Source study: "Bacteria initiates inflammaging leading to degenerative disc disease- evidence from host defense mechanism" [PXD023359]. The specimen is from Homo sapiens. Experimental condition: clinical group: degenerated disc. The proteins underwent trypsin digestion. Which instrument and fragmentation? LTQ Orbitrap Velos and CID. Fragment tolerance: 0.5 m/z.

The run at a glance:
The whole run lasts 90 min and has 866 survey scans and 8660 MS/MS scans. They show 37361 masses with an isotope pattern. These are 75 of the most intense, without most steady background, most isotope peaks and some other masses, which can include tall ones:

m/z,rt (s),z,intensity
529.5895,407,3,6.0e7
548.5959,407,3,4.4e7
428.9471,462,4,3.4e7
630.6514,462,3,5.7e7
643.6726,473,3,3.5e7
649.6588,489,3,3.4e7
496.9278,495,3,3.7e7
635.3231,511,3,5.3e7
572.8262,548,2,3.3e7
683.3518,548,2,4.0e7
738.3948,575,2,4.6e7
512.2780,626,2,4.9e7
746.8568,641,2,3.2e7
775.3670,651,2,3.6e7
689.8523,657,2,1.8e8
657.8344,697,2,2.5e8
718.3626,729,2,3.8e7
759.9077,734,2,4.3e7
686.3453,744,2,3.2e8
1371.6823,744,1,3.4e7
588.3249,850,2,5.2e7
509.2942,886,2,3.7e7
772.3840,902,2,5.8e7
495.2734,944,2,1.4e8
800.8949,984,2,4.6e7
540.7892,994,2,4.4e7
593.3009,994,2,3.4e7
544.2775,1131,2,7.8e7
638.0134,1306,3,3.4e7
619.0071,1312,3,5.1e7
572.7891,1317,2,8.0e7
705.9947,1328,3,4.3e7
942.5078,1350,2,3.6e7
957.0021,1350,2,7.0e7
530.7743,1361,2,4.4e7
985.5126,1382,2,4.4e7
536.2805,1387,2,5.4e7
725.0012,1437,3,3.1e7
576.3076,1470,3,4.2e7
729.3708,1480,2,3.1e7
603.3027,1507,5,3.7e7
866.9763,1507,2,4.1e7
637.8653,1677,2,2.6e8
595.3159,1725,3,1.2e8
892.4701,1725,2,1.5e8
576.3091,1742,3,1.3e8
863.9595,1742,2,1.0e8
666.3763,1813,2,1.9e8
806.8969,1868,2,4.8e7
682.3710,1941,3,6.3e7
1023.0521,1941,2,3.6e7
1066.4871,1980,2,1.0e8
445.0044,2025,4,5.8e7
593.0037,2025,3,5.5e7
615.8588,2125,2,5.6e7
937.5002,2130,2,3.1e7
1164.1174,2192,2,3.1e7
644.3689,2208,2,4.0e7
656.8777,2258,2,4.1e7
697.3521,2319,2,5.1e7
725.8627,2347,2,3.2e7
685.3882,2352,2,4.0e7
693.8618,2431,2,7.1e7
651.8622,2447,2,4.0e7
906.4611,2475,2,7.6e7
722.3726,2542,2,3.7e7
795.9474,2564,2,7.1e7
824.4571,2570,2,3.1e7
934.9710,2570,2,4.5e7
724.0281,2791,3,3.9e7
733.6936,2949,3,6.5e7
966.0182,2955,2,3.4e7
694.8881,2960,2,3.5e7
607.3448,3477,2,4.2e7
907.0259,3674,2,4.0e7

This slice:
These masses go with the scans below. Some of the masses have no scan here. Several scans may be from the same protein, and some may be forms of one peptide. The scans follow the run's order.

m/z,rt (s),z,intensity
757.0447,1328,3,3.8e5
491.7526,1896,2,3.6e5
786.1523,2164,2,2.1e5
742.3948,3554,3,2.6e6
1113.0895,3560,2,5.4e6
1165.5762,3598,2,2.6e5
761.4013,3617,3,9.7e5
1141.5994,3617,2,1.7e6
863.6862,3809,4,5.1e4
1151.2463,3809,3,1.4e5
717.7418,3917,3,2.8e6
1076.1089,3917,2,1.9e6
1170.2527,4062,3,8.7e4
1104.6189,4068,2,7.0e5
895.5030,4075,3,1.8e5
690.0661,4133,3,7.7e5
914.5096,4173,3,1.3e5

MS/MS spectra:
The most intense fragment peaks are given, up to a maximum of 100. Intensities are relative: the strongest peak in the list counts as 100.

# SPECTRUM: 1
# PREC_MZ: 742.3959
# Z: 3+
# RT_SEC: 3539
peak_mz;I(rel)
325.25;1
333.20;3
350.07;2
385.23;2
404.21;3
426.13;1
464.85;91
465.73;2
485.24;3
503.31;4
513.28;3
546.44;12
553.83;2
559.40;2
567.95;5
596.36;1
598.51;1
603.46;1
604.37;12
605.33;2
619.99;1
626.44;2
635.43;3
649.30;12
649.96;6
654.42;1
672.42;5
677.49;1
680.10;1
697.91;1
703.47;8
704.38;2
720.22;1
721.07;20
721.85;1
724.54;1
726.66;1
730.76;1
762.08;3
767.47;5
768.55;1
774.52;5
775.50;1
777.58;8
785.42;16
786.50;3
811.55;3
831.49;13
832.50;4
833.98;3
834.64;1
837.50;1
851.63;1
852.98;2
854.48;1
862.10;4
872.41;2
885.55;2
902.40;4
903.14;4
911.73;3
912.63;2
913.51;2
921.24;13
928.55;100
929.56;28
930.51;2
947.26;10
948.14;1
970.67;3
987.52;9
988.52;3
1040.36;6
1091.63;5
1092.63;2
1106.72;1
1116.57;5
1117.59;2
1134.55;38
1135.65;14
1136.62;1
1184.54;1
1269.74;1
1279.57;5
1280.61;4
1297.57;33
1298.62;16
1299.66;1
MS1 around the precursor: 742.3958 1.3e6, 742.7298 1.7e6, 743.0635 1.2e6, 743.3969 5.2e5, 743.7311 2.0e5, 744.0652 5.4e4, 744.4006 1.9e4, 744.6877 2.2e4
Possible sequences:
#1 ATLVC[Propionamide]LISDFYPGAVTVAWK, probability 0.99
Source protein: Immunoglobulin lambda-1 light chain (P0DOX8) (or a close relative)
Fragment annotation: y2 333.20; b4 385.23; y3 404.21; y9(2+) 464.85; y4 503.31; y10(2+) 546.44; b10(2+) 567.95; y5 604.37; y5 13C 605.33; b11(2+) 649.30; b6 672.42; y6 703.47; y6 13C 704.38; y13(2+) 721.07; b14(2+) 762.08; b7-H2O 767.47; b7-H2O 13C 768.55; y7 774.52; y7 13C 775.50; y14(2+) 777.58; b7 785.42; b7 13C 786.50; b15(2+) 811.55; y8 831.49; y8 13C 832.50; y15(2+) 833.98; b16(2+) 862.10; b8 872.41; y16(2+) 921.24; y9 928.55; y9 13C 929.56; b18(2+) 947.26; y17(2+) 970.67; b9 987.52; b9 13C 988.52; y10 1091.63; y10 13C 1092.63; b10-H2O 1116.57; b10-H2O 13C 1117.59; b10 1134.55; b10 13C 1135.65; b11 1297.57; b11 13C 1298.62

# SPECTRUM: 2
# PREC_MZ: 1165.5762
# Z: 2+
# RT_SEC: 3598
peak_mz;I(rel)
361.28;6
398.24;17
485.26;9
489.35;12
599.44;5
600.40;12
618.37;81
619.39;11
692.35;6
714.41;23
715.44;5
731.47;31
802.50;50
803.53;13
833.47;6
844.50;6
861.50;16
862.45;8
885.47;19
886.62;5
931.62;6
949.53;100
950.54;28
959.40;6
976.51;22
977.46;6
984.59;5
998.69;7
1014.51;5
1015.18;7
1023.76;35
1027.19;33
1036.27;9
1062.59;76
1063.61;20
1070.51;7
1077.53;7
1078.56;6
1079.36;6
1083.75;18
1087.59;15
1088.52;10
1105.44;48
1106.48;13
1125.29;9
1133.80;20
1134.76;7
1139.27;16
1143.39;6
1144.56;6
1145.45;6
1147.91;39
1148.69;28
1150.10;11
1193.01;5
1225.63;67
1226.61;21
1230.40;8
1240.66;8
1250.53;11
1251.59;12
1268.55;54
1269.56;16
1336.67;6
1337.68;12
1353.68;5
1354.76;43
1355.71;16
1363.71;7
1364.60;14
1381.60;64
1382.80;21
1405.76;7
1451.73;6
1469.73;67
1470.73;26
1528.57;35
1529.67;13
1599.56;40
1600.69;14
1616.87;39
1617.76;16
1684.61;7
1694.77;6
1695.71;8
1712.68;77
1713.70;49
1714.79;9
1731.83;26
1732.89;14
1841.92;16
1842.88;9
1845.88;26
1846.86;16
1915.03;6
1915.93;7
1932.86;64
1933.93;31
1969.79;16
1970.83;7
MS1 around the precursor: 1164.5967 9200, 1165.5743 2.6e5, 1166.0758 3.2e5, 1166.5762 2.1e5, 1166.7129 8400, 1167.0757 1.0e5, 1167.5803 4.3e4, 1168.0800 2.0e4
Possible sequences:
#1 [Carbamidomethyl]-VQLSNDFDEYIM[Oxidation]AIEQTIK, probability 0.35
#2 anything else, probability 0.65
Source protein: Complement C3 (C3, P01024), if the peptide is right
Fragment annotation: y3 361.28; b3 398.24; b4 485.26; y4 489.35; b5 599.44; y5-H2O 600.40; y5 618.37; y5 13C 619.39; b6 or y6-NH3 714.41; y6 731.47; y7 802.50; y7 13C 803.53; a7 833.47; b7-NH3 844.50; b7 861.50; b7 13C 862.45; y8-H2O 931.62; y8 949.53; y8 13C 950.54; b8-NH3 959.40; b8 976.51; b8 13C 977.46; y17-H2O(2+) 1014.51; y17(2+) 1023.76; y9 1062.59; y9 13C 1063.61; a9 1077.53; y18(2+) or b9-H2O 1087.59; b9 1105.44; b9 13C 1106.48; y10 1225.63; y10 13C 1226.61; b10-H2O 1250.53; b10-NH3 1251.59; b10 1268.55; b10 13C 1269.56; y11-H2O 1336.67; y11-NH3 1337.68; a11 1353.68; y11 1354.76; y11 13C 1355.71; b11-H2O 1363.71; b11-NH3 1364.60; b11 1381.60; b11 13C 1382.80; y12-H2O 1451.73; y12 1469.73; y12 13C 1470.73; b12 1528.57; b12 13C 1529.67; b13 1599.56; b13 13C 1600.69; y13 1616.87; y13 13C 1617.76; b14-H2O 1694.77; b14-NH3 1695.71; b14 1712.68; b14 13C 1713.70; y14 1731.83; y14 13C 1732.89; b15 1841.92; b15 13C 1842.88; y15 1845.88; y15 13C 1846.86; y16-H2O 1915.03; y16 1932.86; y16 13C 1933.93; b16 1969.79; b16 13C 1970.83

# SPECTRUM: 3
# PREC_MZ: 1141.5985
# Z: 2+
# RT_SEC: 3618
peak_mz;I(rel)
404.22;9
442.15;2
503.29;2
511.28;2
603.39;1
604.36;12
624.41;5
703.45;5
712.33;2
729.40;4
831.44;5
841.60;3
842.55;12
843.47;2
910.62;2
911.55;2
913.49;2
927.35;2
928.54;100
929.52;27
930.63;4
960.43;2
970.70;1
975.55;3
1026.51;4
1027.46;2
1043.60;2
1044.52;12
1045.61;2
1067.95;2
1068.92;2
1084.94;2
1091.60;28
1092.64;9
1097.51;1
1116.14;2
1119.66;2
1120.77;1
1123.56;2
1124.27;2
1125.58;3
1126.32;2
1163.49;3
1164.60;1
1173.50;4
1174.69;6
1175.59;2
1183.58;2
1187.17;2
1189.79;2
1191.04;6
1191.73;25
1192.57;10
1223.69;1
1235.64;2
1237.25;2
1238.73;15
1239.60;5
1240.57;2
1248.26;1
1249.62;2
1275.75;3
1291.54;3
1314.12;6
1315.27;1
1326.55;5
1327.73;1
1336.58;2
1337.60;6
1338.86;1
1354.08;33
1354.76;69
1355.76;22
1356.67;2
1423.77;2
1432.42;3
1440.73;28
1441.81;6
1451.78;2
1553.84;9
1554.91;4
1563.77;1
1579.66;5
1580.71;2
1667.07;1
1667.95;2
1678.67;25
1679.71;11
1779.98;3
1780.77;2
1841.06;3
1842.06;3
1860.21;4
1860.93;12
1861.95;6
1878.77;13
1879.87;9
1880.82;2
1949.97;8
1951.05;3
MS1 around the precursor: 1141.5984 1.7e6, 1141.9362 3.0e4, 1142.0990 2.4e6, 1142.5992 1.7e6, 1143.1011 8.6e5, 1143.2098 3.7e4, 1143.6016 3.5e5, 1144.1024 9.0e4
Relative to scan 1, the neutral mass is about 57.02 Da heavier. Shared peaks include that scan's y3, y4, y5, y6, y8, y9 and y10. Shifted by that mass: scan 1's b6 to 729.40, b7 to 842.55, b8 to 929.52, b9 to 1044.52, b10 to 1191.73.
Possible sequences:
#1 [Carbamidomethyl]-ATLVC[Propionamide]LISDFYPGAVTVAWK, probability 0.70
#2 anything else, probability 0.30
Source protein: Immunoglobulin lambda-1 light chain (P0DOX8) (or a close relative), if the peptide is right
Fragment annotation: y3 404.22; y4 503.29; y5 604.36; y6 703.45; b6 729.40; y8 831.44; b7 842.55; b7 13C 843.47; y9 928.54; b8 929.52; b8 13C 930.63; b9-H2O 1026.51; b9-H2O 13C 1027.46; b9 1044.52; b9 13C 1045.61; y10 1091.60; y10 13C 1092.64; b10 1191.73; b10 13C 1192.57; y11 1238.73; y11 13C 1239.60; b11 1354.76; b11 13C 1355.76; y13 1440.73; y13 13C 1441.81; b12 1451.78; y14 1553.84; y14 13C 1554.91; b14 1579.66; b14 13C 1580.71; b15 1678.67; b15 13C 1679.71; b16 1779.98; y16 1841.06; y16 13C 1842.06; b17-H2O 1860.93; b18 1949.97; b18 13C 1951.05

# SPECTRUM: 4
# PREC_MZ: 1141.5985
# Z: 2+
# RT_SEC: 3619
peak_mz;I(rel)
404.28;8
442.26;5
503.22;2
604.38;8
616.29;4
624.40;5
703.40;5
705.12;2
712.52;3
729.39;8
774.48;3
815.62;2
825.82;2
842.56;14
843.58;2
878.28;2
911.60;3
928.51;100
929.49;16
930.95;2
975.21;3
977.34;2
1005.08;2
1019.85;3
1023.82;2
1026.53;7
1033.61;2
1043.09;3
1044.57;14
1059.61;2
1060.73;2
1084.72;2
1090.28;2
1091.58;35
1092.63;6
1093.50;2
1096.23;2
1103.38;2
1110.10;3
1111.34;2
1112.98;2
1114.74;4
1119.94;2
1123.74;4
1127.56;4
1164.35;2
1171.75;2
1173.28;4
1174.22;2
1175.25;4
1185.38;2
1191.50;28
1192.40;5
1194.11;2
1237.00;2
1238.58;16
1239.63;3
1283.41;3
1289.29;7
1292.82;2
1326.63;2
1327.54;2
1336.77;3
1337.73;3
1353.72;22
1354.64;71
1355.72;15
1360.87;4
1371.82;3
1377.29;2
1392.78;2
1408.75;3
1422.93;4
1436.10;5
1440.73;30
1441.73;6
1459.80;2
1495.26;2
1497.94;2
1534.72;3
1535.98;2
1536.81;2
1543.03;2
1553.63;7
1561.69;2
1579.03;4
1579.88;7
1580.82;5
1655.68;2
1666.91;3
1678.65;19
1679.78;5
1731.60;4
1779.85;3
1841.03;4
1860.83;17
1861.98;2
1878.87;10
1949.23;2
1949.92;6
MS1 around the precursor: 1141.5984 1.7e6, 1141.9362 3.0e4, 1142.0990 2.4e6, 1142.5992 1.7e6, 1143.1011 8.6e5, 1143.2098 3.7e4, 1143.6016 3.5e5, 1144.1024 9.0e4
Against scan 1, the neutral mass is about 57.02 Da heavier. Recurring here: scan 1's y3, y5, y6, y7, y9 and y10. Moved by the same mass: scan 1's b4 to 442.26, b6 to 729.39, b7 to 842.56, b9 to 1044.57, b10 to 1191.50.
Possible sequences:
#1 [Carbamidomethyl]-ATLVC[Propionamide]LISDFYPGAVTVAWK, probability 0.75
#2 anything else, probability 0.25
Source protein: Immunoglobulin lambda-1 light chain (P0DOX8) (or a close relative), if the peptide is right
Fragment annotation: y3 404.28; b4 442.26; y5 604.38; b5 616.29; y6 703.40; b6 729.39; y7 774.48; b7 842.56; b7 13C 843.58; y9 928.51; b9-H2O 1026.53; b9 1044.57; y10 1091.58; y10 13C 1092.63; b10 1191.50; b10 13C 1192.40; y11 1238.58; y11 13C 1239.63; a11 1326.63; y12 1353.72; b11 1354.64; b11 13C 1355.72; y13 1440.73; y13 13C 1441.73; b14-H2O 1561.69; b14 1579.88; b14 13C 1580.82; y15 1666.91; b15 1678.65; b15 13C 1679.78; b16 1779.85; y16 1841.03; b17-H2O 1860.83; b17-H2O 13C 1861.98; b17 1878.87; b18 1949.92

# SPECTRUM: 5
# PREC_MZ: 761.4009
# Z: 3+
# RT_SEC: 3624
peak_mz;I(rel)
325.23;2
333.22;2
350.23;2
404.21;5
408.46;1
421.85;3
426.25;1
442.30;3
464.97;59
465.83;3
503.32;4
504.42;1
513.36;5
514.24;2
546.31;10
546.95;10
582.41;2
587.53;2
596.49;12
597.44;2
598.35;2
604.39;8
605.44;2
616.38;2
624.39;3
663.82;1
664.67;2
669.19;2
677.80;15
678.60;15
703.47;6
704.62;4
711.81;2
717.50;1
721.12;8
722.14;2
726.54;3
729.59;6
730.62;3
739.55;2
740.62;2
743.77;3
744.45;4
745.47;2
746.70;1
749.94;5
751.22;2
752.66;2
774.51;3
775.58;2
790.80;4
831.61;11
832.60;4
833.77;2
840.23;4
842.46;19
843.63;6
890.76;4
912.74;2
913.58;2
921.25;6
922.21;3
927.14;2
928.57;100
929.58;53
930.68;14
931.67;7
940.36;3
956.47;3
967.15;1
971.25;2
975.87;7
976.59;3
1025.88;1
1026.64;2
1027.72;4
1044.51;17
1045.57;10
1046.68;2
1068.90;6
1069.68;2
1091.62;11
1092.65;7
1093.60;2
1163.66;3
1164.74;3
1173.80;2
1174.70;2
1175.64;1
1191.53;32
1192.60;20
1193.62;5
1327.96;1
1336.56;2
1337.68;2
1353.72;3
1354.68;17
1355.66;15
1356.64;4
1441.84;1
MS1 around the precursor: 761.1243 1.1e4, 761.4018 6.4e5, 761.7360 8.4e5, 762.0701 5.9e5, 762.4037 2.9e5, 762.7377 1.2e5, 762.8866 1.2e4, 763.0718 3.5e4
Compared with scan 1, the neutral mass is about 57.01 Da heavier. Recurring here: scan 1's y6, y7, y9, y9(2+), y10, y10(2+), y13(2+) and y16(2+). Moved by the same mass, divided by the ion's charge: scan 1's b4 to 442.30, b7 to 842.46, b9 to 1044.51, b10 to 1191.53, b10(2+) to 596.49.
Possible sequences:
#1 [Carbamidomethyl]-ATLVC[Propionamide]LISDFYPGAVTVAWK, probability 0.70
#2 anything else, probability 0.30
Source protein: Immunoglobulin lambda-1 light chain (P0DOX8) (or a close relative), if the peptide is right
Fragment annotation: y2 333.22; y3 404.21; b4 442.30; y9(2+) 464.97; y4 503.32; y4 13C 504.42; y10(2+) 546.31; b10(2+) 596.49; y5 604.39; y5 13C 605.44; b11(2+) or y12(2+) 677.80; y6 703.47; y13(2+) 721.12; b12(2+) 726.54; y7 774.51; y7 13C 775.58; b7 842.46; b7 13C 843.63; y16(2+) 921.25; y9 928.57; b9-H2O 1026.64; b9 1044.51; b9 13C 1045.57; y10 1091.62; y10 13C 1092.65; b10 1191.53; b10 13C 1192.60; y12 1353.72; b11 1354.68; b11 13C 1355.66

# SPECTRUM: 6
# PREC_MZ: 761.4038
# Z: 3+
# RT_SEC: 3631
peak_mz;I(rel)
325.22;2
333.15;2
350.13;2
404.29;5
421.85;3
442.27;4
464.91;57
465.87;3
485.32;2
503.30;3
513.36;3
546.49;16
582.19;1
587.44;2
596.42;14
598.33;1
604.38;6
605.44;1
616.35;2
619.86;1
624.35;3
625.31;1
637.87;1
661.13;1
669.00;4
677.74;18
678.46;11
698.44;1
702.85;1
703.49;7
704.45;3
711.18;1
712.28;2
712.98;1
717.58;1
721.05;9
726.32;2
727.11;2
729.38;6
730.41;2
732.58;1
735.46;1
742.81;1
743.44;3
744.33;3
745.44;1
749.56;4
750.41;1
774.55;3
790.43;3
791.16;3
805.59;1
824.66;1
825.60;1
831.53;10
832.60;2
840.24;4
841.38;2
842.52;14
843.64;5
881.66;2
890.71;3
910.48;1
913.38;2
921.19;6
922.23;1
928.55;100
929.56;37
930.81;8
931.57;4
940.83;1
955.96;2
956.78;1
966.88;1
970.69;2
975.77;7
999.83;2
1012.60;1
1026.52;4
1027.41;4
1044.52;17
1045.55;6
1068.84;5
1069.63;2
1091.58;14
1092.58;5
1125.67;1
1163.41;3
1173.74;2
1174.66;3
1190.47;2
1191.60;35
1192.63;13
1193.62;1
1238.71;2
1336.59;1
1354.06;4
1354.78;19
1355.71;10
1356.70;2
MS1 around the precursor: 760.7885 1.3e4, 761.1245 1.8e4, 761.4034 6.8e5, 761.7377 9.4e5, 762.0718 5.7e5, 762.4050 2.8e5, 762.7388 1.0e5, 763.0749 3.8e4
Relative to scan 1, the neutral mass is about 57.02 Da heavier. The peaks in common include that scan's y8, y9, y9(2+), y10, y10(2+), y13(2+), y16(2+) and y17(2+). Shifted by that mass: that scan's b4 to 442.27, b6 to 729.38, b7 to 842.52, b9 to 1044.52, b10 to 1191.60.
Possible sequences:
#1 [Carbamidomethyl]-ATLVC[Propionamide]LISDFYPGAVTVAWK, probability 0.70
#2 anything else, probability 0.30
Source protein: Immunoglobulin lambda-1 light chain (P0DOX8) (or a close relative), if the peptide is right
Fragment annotation: b3-H2O 325.22; y3 404.29; b4 442.27; y9(2+) 464.91; y4 503.30; y10(2+) 546.49; b10(2+) 596.42; y5 604.38; y5 13C 605.44; b5 616.35; b11(2+) or y12(2+) 677.74; y6 703.49; y6 13C 704.45; y13(2+) 721.05; b6 729.38; b6 13C 730.41; y7 774.55; b14(2+) 790.43; y8 831.53; y8 13C 832.60; b7 842.52; b7 13C 843.64; y16(2+) 921.19; y9 928.55; y17(2+) 970.69; b9-H2O 1026.52; b9 1044.52; b9 13C 1045.55; y10 1091.58; y10 13C 1092.58; b10 1191.60; b10 13C 1192.63; b11 1354.78; b11 13C 1355.71

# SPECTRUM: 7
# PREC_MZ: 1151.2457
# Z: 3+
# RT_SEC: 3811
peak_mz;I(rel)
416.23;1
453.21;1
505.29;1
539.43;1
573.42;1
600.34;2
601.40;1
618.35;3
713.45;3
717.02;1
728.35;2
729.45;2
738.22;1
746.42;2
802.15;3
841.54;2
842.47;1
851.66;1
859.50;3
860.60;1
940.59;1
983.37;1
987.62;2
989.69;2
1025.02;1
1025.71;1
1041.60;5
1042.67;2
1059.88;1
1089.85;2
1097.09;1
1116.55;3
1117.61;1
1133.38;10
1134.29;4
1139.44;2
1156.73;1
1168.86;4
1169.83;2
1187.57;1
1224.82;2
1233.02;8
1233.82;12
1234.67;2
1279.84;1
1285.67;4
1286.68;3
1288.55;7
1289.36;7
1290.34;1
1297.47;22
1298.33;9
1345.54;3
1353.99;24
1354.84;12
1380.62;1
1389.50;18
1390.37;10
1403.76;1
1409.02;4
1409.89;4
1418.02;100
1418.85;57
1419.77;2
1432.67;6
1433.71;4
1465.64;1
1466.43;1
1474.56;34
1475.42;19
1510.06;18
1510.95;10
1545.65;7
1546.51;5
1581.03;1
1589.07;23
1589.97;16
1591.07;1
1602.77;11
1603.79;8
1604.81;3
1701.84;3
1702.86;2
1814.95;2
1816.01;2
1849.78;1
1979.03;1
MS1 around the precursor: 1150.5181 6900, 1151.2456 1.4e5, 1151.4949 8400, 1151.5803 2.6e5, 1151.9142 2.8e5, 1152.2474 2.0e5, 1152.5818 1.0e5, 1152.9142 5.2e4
Possible sequences:
#1 FQSAAIGALQEASEAYLVGLFEDTNLC[Propionamide]AIHAK, probability 0.99
Source protein: Histone H3.3 (H3-3A, P84243)
Fragment annotation: b6-H2O 600.34; b6 618.35; y6 713.45; b8 746.42; y14(2+) 802.15; b9 859.50; b9 13C 860.60; b10 987.62; y17(2+) 989.69; y9 1041.60; y9 13C 1042.67; y19(2+) 1089.85; b11 1116.55; b11 13C 1117.61; y20(2+) 1133.38; y21(2+) 1168.86; y22(2+) 1233.02; y11 1285.67; y11 13C 1286.68; y23(2+) 1297.47; y24(2+) 1353.99; y25(2+) 1389.50; y26(2+) 1418.02; y12 1432.67; y12 13C 1433.71; y27(2+) or b15 1474.56; y28(2+) 1510.06; y30(2+) 1589.07; y14 1602.77; y14 13C 1603.79; y15 1701.84; y15 13C 1702.86

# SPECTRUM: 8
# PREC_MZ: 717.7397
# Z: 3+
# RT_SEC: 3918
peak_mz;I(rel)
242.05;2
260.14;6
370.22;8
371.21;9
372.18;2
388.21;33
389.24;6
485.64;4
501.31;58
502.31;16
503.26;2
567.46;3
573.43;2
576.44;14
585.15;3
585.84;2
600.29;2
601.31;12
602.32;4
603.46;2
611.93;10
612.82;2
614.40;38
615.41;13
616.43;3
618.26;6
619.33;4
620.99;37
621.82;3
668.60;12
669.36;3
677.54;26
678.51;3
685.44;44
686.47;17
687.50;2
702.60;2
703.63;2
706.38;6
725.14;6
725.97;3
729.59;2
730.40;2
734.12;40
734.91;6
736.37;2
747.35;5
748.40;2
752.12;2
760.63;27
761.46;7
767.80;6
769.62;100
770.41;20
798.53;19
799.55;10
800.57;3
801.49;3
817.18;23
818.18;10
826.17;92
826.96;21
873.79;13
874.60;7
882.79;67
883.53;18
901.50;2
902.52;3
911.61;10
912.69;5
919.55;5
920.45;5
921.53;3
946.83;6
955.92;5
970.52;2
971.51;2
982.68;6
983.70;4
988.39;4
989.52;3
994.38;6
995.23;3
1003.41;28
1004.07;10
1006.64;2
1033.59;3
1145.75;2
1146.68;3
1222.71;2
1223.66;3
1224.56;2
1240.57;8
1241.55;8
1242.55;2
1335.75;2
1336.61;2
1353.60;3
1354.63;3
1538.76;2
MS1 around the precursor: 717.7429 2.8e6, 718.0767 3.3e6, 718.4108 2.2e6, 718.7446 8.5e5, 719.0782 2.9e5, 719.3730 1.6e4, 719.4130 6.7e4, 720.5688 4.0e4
Possible sequences:
#1 QLYNVEATSYALLALLQLK, probability 0.99
Source protein: Complement C3 (C3, P01024)
Fragment annotation: b2 242.05; y2 260.14; y3-H2O 370.22; y3-NH3 371.21; y3-NH3 13C 372.18; y3 388.21; y3 13C 389.24; y4 501.31; y4 13C 502.31; y10(2+) 573.43; b10-H2O(2+) 576.44; b5-NH3 601.31; b5-NH3 13C 602.32; b11-H2O(2+) 611.93; y5 614.40; y5 13C 615.41; b5 618.26; b11(2+) 620.99; b12-H2O(2+) 668.60; b12(2+) 677.54; y6 685.44; y6 13C 686.47; b13(2+) 734.12; b6 747.35; b6 13C 748.40; b14-H2O(2+) 760.63; b14(2+) 769.62; y7 798.53; y7 13C 799.55; y15(2+) or b15-H2O(2+) 817.18; b15(2+) 826.17; y16(2+) or b16-H2O(2+) 873.79; b16(2+) 882.79; b8-H2O 901.50; y8 911.61; y8 13C 912.69; b8 919.55; y9 982.68; y9 13C 983.70; y10 1145.75; b11 1240.57; b11 13C 1241.55; b12 1353.60; b12 13C 1354.63

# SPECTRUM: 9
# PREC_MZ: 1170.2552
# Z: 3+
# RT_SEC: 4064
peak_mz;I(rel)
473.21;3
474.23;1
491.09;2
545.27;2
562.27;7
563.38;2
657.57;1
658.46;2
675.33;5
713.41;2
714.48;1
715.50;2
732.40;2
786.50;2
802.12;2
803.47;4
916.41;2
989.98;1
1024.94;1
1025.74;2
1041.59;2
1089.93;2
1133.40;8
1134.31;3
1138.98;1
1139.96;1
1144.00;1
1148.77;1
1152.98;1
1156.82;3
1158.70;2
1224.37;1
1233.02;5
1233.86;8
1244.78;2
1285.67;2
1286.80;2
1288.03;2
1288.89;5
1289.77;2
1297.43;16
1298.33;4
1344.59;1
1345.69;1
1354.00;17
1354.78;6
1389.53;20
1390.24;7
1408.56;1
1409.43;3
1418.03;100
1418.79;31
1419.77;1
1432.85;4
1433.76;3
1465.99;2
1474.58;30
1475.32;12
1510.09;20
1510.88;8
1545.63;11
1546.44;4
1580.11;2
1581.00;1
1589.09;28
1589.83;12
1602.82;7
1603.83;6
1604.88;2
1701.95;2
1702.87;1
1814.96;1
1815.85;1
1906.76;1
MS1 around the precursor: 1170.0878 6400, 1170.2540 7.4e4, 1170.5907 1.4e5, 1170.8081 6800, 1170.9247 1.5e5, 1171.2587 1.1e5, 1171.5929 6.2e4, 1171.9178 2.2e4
Relative to scan 7, the neutral mass is about 57.03 Da heavier. Recurring here: scan 7's y20(2+), y22(2+), y23(2+), y24(2+), y25(2+), y26(2+), y28(2+) and y30(2+). Shifted by that mass: that scan's b6 to 675.33, b8 to 803.47, b9 to 916.41.
Possible sequences:
#1 [Carbamidomethyl]-FQSAAIGALQEASEAYLVGLFEDTNLC[Propionamide]AIHAK, probability 0.70
#2 anything else, probability 0.30
Source protein: Histone H3.3 (H3-3A, P84243), if the peptide is right
Fragment annotation: b4-H2O 473.21; b4-H2O 13C 474.23; b5-NH3 545.27; b5 562.27; b5 13C 563.38; b6-NH3 658.46; b6 675.33; y6 713.41; y6 13C 714.48; b7 732.40; y14(2+) 802.12; b8 803.47; b9 916.41; y9 1041.59; y20(2+) 1133.40; y22(2+) 1233.02; y11 1285.67; y11 13C 1286.80; y23(2+) 1297.43; y24(2+) 1354.00; y25(2+) 1389.53; y26(2+) 1418.03; y12 1432.85; y12 13C 1433.76; y27(2+) 1474.58; y28(2+) 1510.09; y29(2+) or y13 1545.63; y30(2+) 1589.09; y14 1602.82; y14 13C 1603.83; y16 1814.96; y16 13C 1815.85

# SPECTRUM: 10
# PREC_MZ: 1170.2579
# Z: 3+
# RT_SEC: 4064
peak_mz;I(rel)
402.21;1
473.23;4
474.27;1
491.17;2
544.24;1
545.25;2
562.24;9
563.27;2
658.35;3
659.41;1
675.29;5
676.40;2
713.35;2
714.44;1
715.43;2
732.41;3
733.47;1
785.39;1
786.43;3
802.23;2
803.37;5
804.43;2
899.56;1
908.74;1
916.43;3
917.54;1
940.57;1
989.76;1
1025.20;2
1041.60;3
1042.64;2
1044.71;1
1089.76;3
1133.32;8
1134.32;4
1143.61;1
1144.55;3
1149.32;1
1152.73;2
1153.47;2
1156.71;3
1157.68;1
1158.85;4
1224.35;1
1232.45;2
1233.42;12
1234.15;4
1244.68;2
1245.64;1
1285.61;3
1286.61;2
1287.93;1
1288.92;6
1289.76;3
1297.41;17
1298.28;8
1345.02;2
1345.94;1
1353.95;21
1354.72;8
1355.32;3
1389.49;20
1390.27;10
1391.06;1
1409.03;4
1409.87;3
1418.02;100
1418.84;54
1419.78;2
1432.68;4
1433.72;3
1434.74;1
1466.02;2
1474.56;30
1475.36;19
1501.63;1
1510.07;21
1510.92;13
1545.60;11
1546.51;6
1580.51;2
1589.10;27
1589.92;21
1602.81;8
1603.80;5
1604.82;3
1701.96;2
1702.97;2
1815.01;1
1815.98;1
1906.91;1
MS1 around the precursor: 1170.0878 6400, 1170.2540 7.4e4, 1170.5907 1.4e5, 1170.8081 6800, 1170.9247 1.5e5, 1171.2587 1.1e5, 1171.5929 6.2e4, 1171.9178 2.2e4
Relative to scan 7, this peptide measures about 57.04 Da heavier. Shared peaks include scan 7's y20(2+), y22(2+), y23(2+), y24(2+), y25(2+), y26(2+), y28(2+) and y30(2+). Moved by the same mass: that scan's b6 to 675.29, b8 to 803.37, b9 to 916.43.
Possible sequences:
#1 [Carbamidomethyl]-FQSAAIGALQEASEAYLVGLFEDTNLC[Propionamide]AIHAK, probability 0.65
#2 anything else, probability 0.35
Source protein: Histone H3.3 (H3-3A, P84243), if the peptide is right
Fragment annotation: b4-H2O 473.23; b4-H2O 13C 474.27; b4 491.17; b5-NH3 545.25; b5 562.24; b5 13C 563.27; b6-NH3 658.35; b6-NH3 13C 659.41; b6 675.29; b6 13C 676.40; y6 713.35; y6 13C 714.44; b7 732.41; b7 13C 733.47; b8-NH3 786.43; b8 803.37; b8 13C 804.43; b9 916.43; b9 13C 917.54; y18(2+) 1025.20; y9 1041.60; y9 13C 1042.64; y19(2+) 1089.76; y20(2+) 1133.32; y22(2+) 1233.42; y11 1285.61; y11 13C 1286.61; y23(2+) 1297.41; y24(2+) 1353.95; y25(2+) 1389.49; y26(2+) 1418.02; y12 1432.68; y12 13C 1433.72; y27(2+) 1474.56; y28(2+) 1510.07; y29(2+) or y13 1545.60; y30(2+) 1589.10; y14 1602.81; y14 13C 1603.80; y15 1701.96; y15 13C 1702.97; b18 1906.91

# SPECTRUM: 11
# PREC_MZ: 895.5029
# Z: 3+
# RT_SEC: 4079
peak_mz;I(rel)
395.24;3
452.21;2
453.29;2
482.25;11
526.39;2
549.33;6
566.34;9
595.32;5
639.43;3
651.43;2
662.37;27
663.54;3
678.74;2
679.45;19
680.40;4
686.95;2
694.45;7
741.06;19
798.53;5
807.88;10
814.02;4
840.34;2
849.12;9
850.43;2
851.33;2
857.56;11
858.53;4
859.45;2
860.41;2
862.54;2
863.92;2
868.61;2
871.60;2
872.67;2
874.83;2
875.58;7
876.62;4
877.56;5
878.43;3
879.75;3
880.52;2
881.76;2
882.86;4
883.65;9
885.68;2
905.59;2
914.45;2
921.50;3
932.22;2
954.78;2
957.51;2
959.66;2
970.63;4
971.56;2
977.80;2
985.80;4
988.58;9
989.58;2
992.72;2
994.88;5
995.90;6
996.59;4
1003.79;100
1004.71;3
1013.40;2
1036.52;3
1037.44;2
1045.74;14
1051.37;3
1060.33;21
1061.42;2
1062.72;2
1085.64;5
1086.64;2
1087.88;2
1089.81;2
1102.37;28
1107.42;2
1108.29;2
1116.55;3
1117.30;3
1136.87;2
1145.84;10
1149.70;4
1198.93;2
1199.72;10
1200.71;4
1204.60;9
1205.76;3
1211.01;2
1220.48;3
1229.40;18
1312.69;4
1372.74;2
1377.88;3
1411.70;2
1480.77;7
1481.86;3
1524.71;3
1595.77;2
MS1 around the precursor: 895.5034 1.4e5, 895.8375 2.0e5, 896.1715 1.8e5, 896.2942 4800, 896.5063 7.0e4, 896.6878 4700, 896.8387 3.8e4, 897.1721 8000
Possible sequences:
#1 LNPGALLPVLTDPALNDLYVISTFK, probability 0.99
Source protein: Thrombospondin-4 (THBS4, P35443)
Fragment annotation: y3 395.24; y4 482.25; b6-NH3 549.33; b6 566.34; y5 595.32; b7-NH3 662.37; b7-NH3 13C 663.54; b7 679.45; b7 13C 680.40; y6 694.45; y13(2+) 741.06; y14(2+) 798.53; y15(2+) or b17-H2O(2+) 849.12; y7 or b9-H2O 857.56; b9 875.58; b9 13C 876.62; b10 988.58; b10 13C 989.58; y18(2+) 1003.79; b20(2+) 1045.74; y19(2+) 1060.33; y9 1085.64; y9 13C 1086.64; b11 1089.81; b21(2+) 1102.37; y20(2+) 1116.55; b22(2+) 1145.84; y10 1199.72; y10 13C 1200.71; b12 1204.60; b12 13C 1205.76; y23(2+) 1229.40; y11 1312.69; b14 1372.74; y13 1480.77; y13 13C 1481.86

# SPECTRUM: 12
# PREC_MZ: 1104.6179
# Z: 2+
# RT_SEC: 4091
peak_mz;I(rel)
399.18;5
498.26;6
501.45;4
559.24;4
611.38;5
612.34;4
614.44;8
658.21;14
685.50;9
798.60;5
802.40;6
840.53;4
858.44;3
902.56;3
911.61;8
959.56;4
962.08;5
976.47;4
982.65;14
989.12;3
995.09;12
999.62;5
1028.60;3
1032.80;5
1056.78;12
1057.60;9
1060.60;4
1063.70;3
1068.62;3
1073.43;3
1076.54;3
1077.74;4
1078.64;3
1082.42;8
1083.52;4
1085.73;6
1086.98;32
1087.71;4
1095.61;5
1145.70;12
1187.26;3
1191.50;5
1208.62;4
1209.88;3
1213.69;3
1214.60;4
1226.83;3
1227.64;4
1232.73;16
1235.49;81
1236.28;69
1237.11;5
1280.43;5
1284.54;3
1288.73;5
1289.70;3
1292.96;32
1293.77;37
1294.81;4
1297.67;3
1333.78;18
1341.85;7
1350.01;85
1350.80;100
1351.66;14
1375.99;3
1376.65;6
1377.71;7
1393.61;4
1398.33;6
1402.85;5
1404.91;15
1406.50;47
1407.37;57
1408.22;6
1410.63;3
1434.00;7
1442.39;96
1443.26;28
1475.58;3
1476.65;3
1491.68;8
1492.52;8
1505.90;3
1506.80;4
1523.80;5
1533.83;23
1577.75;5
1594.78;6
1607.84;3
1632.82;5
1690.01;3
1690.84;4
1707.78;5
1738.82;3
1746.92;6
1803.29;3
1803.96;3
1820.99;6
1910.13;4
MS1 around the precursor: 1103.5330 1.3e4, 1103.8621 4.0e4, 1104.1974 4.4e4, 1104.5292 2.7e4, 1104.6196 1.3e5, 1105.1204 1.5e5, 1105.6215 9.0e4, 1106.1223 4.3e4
Relative to scan 8, this peptide measures about 57.02 Da heavier. The peaks in common include scan 8's y4, y5, y6, y7, y8, y9 and y10. Shifted by that mass: that scan's b8 to 976.47, b11 to 1297.67, b12 to 1410.63.
Possible sequences:
#1 [Carbamidomethyl]-QLYNVEATSYALLALLQLK, probability 0.60
#2 anything else, probability 0.40
Source protein: Complement C3 (C3, P01024), if the peptide is right
Fragment annotation: y4 501.45; b4-NH3 559.24; y5 614.44; b5-NH3 658.21; y6 685.50; y7 798.60; b7-NH3 858.44; y8 911.61; b8-NH3 959.56; b8 976.47; y9 982.65; p-H2O(2+) 1095.61; y10 1145.70; b10-H2O 1208.62; y11 1232.73; b11 1297.67; y12 1333.78; b12-NH3 1393.61; y13 1404.91; b12 1410.63; b13-NH3 1506.80; b13 1523.80; y14 1533.83; b14-NH3 1577.75; b14 1594.78; b15-NH3 1690.84; b15 1707.78; y16 1746.92; b16-NH3 1803.96; b16 1820.99; y17 1910.13

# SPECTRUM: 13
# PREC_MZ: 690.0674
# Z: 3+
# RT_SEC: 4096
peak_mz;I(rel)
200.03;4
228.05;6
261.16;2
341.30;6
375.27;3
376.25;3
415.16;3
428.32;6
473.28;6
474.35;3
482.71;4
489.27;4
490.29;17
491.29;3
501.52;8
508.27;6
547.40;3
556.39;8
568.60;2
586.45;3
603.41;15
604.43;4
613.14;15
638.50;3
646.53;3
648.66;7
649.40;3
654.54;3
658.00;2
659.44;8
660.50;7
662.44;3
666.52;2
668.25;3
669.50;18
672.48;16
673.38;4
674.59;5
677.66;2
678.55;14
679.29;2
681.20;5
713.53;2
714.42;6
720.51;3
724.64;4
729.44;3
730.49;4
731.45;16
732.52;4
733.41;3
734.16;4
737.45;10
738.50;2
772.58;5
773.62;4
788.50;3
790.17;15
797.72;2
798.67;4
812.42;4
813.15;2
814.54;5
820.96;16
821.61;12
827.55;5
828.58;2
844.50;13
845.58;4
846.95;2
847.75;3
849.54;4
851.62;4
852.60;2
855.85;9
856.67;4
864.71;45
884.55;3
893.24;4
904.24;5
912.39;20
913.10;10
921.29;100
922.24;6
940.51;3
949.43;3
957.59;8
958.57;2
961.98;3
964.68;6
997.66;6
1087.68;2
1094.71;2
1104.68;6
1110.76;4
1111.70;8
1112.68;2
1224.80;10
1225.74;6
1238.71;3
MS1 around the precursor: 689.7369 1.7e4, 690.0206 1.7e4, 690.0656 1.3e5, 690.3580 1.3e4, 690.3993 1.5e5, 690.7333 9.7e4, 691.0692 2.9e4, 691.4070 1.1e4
Possible sequences:
#1 KC[Propionamide]IMLASRHLFPIQVIK, probability 0.95
Source protein: WD repeat-containing protein 7 (WDR7, Q9Y4E6)
Fragment annotation: b12(3+) 490.29; b10(2+) 613.14; y11(2+) 669.50; b6 731.45; b6 13C 732.52; y7 844.50; y7 13C 845.58; b14(2+) 855.85; b9 1111.70; b9 13C 1112.68; b10 1224.80; b10 13C 1225.74

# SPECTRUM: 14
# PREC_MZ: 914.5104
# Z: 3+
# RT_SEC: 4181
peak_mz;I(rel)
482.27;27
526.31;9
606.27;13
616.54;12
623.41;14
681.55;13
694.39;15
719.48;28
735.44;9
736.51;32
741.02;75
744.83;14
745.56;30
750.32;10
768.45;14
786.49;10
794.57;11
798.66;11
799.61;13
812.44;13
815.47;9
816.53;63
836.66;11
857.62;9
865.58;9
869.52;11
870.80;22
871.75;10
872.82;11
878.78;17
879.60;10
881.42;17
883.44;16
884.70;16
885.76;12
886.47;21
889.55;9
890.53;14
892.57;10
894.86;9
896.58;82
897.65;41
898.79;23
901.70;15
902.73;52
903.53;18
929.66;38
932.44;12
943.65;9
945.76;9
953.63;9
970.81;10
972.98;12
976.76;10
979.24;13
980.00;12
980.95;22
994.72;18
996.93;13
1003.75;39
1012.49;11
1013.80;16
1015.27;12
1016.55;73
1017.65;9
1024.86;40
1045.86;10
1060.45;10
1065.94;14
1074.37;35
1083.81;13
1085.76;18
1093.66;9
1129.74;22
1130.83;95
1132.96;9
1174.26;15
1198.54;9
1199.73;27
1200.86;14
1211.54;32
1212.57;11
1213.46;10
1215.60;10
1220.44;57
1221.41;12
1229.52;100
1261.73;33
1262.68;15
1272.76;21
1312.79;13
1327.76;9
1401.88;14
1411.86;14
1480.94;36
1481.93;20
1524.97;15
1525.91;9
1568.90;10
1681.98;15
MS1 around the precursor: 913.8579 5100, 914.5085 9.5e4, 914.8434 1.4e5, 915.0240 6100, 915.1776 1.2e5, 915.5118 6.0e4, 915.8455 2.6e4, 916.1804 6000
Against scan 11, the neutral mass is about 57.02 Da heavier. Shared peaks include scan 11's y10, y11, y13, y13(2+), y14(2+), y18(2+), y19(2+) and y23(2+). Moved by the same mass, divided by the ion's charge: that scan's b6 to 623.41, b7 to 736.51, b10 to 1045.86, b12 to 1261.73, b20(2+) to 1074.37.
Possible sequences:
#1 [Carbamidomethyl]-LNPGALLPVLTDPALNDLYVISTFK, probability 0.55
#2 anything else, probability 0.45
Source protein: Thrombospondin-4 (THBS4, P35443), if the peptide is right
Fragment annotation: y4 482.27; b6 623.41; y6 694.39; b7-NH3 719.48; b7 736.51; y13(2+) 741.02; y14(2+) 798.66; b8-H2O 815.47; b8-NH3 816.53; y7 857.62; b17(2+) 886.47; y8-NH3 953.63; y8 970.81; y18(2+) 1003.75; b19(2+) 1024.86; b10 1045.86; y19(2+) 1060.45; b20(2+) 1074.37; y9 1085.76; b11-NH3 1129.74; b21(2+) 1130.83; b22(2+) 1174.26; y10 1199.73; y10 13C 1200.86; y23(2+) 1229.52; b12 1261.73; b12 13C 1262.68; y11 1312.79; y13 1480.94; y13 13C 1481.93

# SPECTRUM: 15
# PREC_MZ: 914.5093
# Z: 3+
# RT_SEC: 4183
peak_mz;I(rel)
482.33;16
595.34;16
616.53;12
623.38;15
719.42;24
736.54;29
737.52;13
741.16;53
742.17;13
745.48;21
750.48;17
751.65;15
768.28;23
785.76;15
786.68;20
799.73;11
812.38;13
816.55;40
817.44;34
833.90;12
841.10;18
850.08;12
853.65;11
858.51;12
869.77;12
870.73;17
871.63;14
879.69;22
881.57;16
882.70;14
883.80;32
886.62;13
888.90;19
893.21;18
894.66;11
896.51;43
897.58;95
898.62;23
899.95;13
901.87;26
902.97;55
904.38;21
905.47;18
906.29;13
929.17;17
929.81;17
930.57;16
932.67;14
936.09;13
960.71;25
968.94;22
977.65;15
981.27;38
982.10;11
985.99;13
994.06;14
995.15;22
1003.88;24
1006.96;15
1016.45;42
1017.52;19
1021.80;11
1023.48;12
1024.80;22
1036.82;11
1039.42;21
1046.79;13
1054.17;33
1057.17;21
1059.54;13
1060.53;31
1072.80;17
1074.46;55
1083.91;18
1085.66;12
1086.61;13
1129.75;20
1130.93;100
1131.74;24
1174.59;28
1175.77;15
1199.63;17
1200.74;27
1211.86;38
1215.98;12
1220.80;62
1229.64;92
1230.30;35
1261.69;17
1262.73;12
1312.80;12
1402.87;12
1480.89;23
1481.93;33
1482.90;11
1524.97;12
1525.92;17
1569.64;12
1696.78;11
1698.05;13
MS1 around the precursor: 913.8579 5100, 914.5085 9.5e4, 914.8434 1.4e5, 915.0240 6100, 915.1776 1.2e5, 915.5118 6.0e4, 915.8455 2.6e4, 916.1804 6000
Relative to scan 11, this peptide measures about 57.02 Da heavier. The peaks in common include that scan's y9, y10, y11, y13, y13(2+), y18(2+), y19(2+) and y23(2+). Shifted by that mass, divided by the ion's charge: scan 11's b6 to 623.38, b7 to 736.54, b9 to 932.67, b12 to 1261.69, b20(2+) to 1074.46.
Possible sequences:
#1 [Carbamidomethyl]-LNPGALLPVLTDPALNDLYVISTFK, probability 0.70
#2 anything else, probability 0.30
Source protein: Thrombospondin-4 (THBS4, P35443), if the peptide is right
Fragment annotation: y4 482.33; y5 595.34; b6 623.38; b7-NH3 719.42; b7 736.54; b7 13C 737.52; y13(2+) 741.16; b8-NH3 816.55; b17(2+) 886.62; b9 932.67; y18(2+) 1003.88; b19(2+) 1024.80; y19(2+) 1060.53; b20(2+) 1074.46; y9 1085.66; b21(2+) 1130.93; y10 1199.63; y23(2+) 1229.64; b12 1261.69; b12 13C 1262.73; y11 1312.80; y13 1480.89; y15 1696.78

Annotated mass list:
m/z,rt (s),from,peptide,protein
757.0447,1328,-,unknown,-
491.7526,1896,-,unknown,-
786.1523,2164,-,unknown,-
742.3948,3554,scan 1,ATLVC[Propionamide]LISDFYPGAVTVAWK,Immunoglobulin lambda-1 light chain (P0DOX8) (or a close relative)
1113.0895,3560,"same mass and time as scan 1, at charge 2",ATLVC[Propionamide]LISDFYPGAVTVAWK,Immunoglobulin lambda-1 light chain (P0DOX8) (or a close relative)
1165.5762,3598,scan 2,[Carbamidomethyl]-VQLSNDFDEYIM[Oxidation]AIEQTIK (only a guess),"C3, if the peptide is right"
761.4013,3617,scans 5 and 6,[Carbamidomethyl]-ATLVC[Propionamide]LISDFYPGAVTVAWK (uncertain),"Immunoglobulin lambda-1 light chain (P0DOX8) (or a close relative), if the peptide is right"
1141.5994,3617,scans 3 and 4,[Carbamidomethyl]-ATLVC[Propionamide]LISDFYPGAVTVAWK (uncertain),"Immunoglobulin lambda-1 light chain (P0DOX8) (or a close relative), if the peptide is right"
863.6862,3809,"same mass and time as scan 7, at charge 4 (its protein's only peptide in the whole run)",FQSAAIGALQEASEAYLVGLFEDTNLC[Propionamide]AIHAK,H3-3A (rests on one peptide)
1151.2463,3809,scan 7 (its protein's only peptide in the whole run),FQSAAIGALQEASEAYLVGLFEDTNLC[Propionamide]AIHAK,H3-3A (rests on one peptide)
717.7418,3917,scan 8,QLYNVEATSYALLALLQLK,C3
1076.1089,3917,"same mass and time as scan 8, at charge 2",QLYNVEATSYALLALLQLK,C3
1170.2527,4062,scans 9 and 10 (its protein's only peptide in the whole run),[Carbamidomethyl]-FQSAAIGALQEASEAYLVGLFEDTNLC[Propionamide]AIHAK (uncertain),"H3-3A, if the peptide is right (rests on one peptide)"
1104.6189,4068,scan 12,[Carbamidomethyl]-QLYNVEATSYALLALLQLK (uncertain),"C3, if the peptide is right"
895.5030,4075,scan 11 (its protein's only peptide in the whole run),LNPGALLPVLTDPALNDLYVISTFK,THBS4 (rests on one peptide)
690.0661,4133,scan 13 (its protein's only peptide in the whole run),KC[Propionamide]IMLASRHLFPIQVIK,WDR7 (rests on one peptide)
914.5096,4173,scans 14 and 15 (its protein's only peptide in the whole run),[Carbamidomethyl]-LNPGALLPVLTDPALNDLYVISTFK (uncertain),"THBS4, if the peptide is right (rests on one peptide)"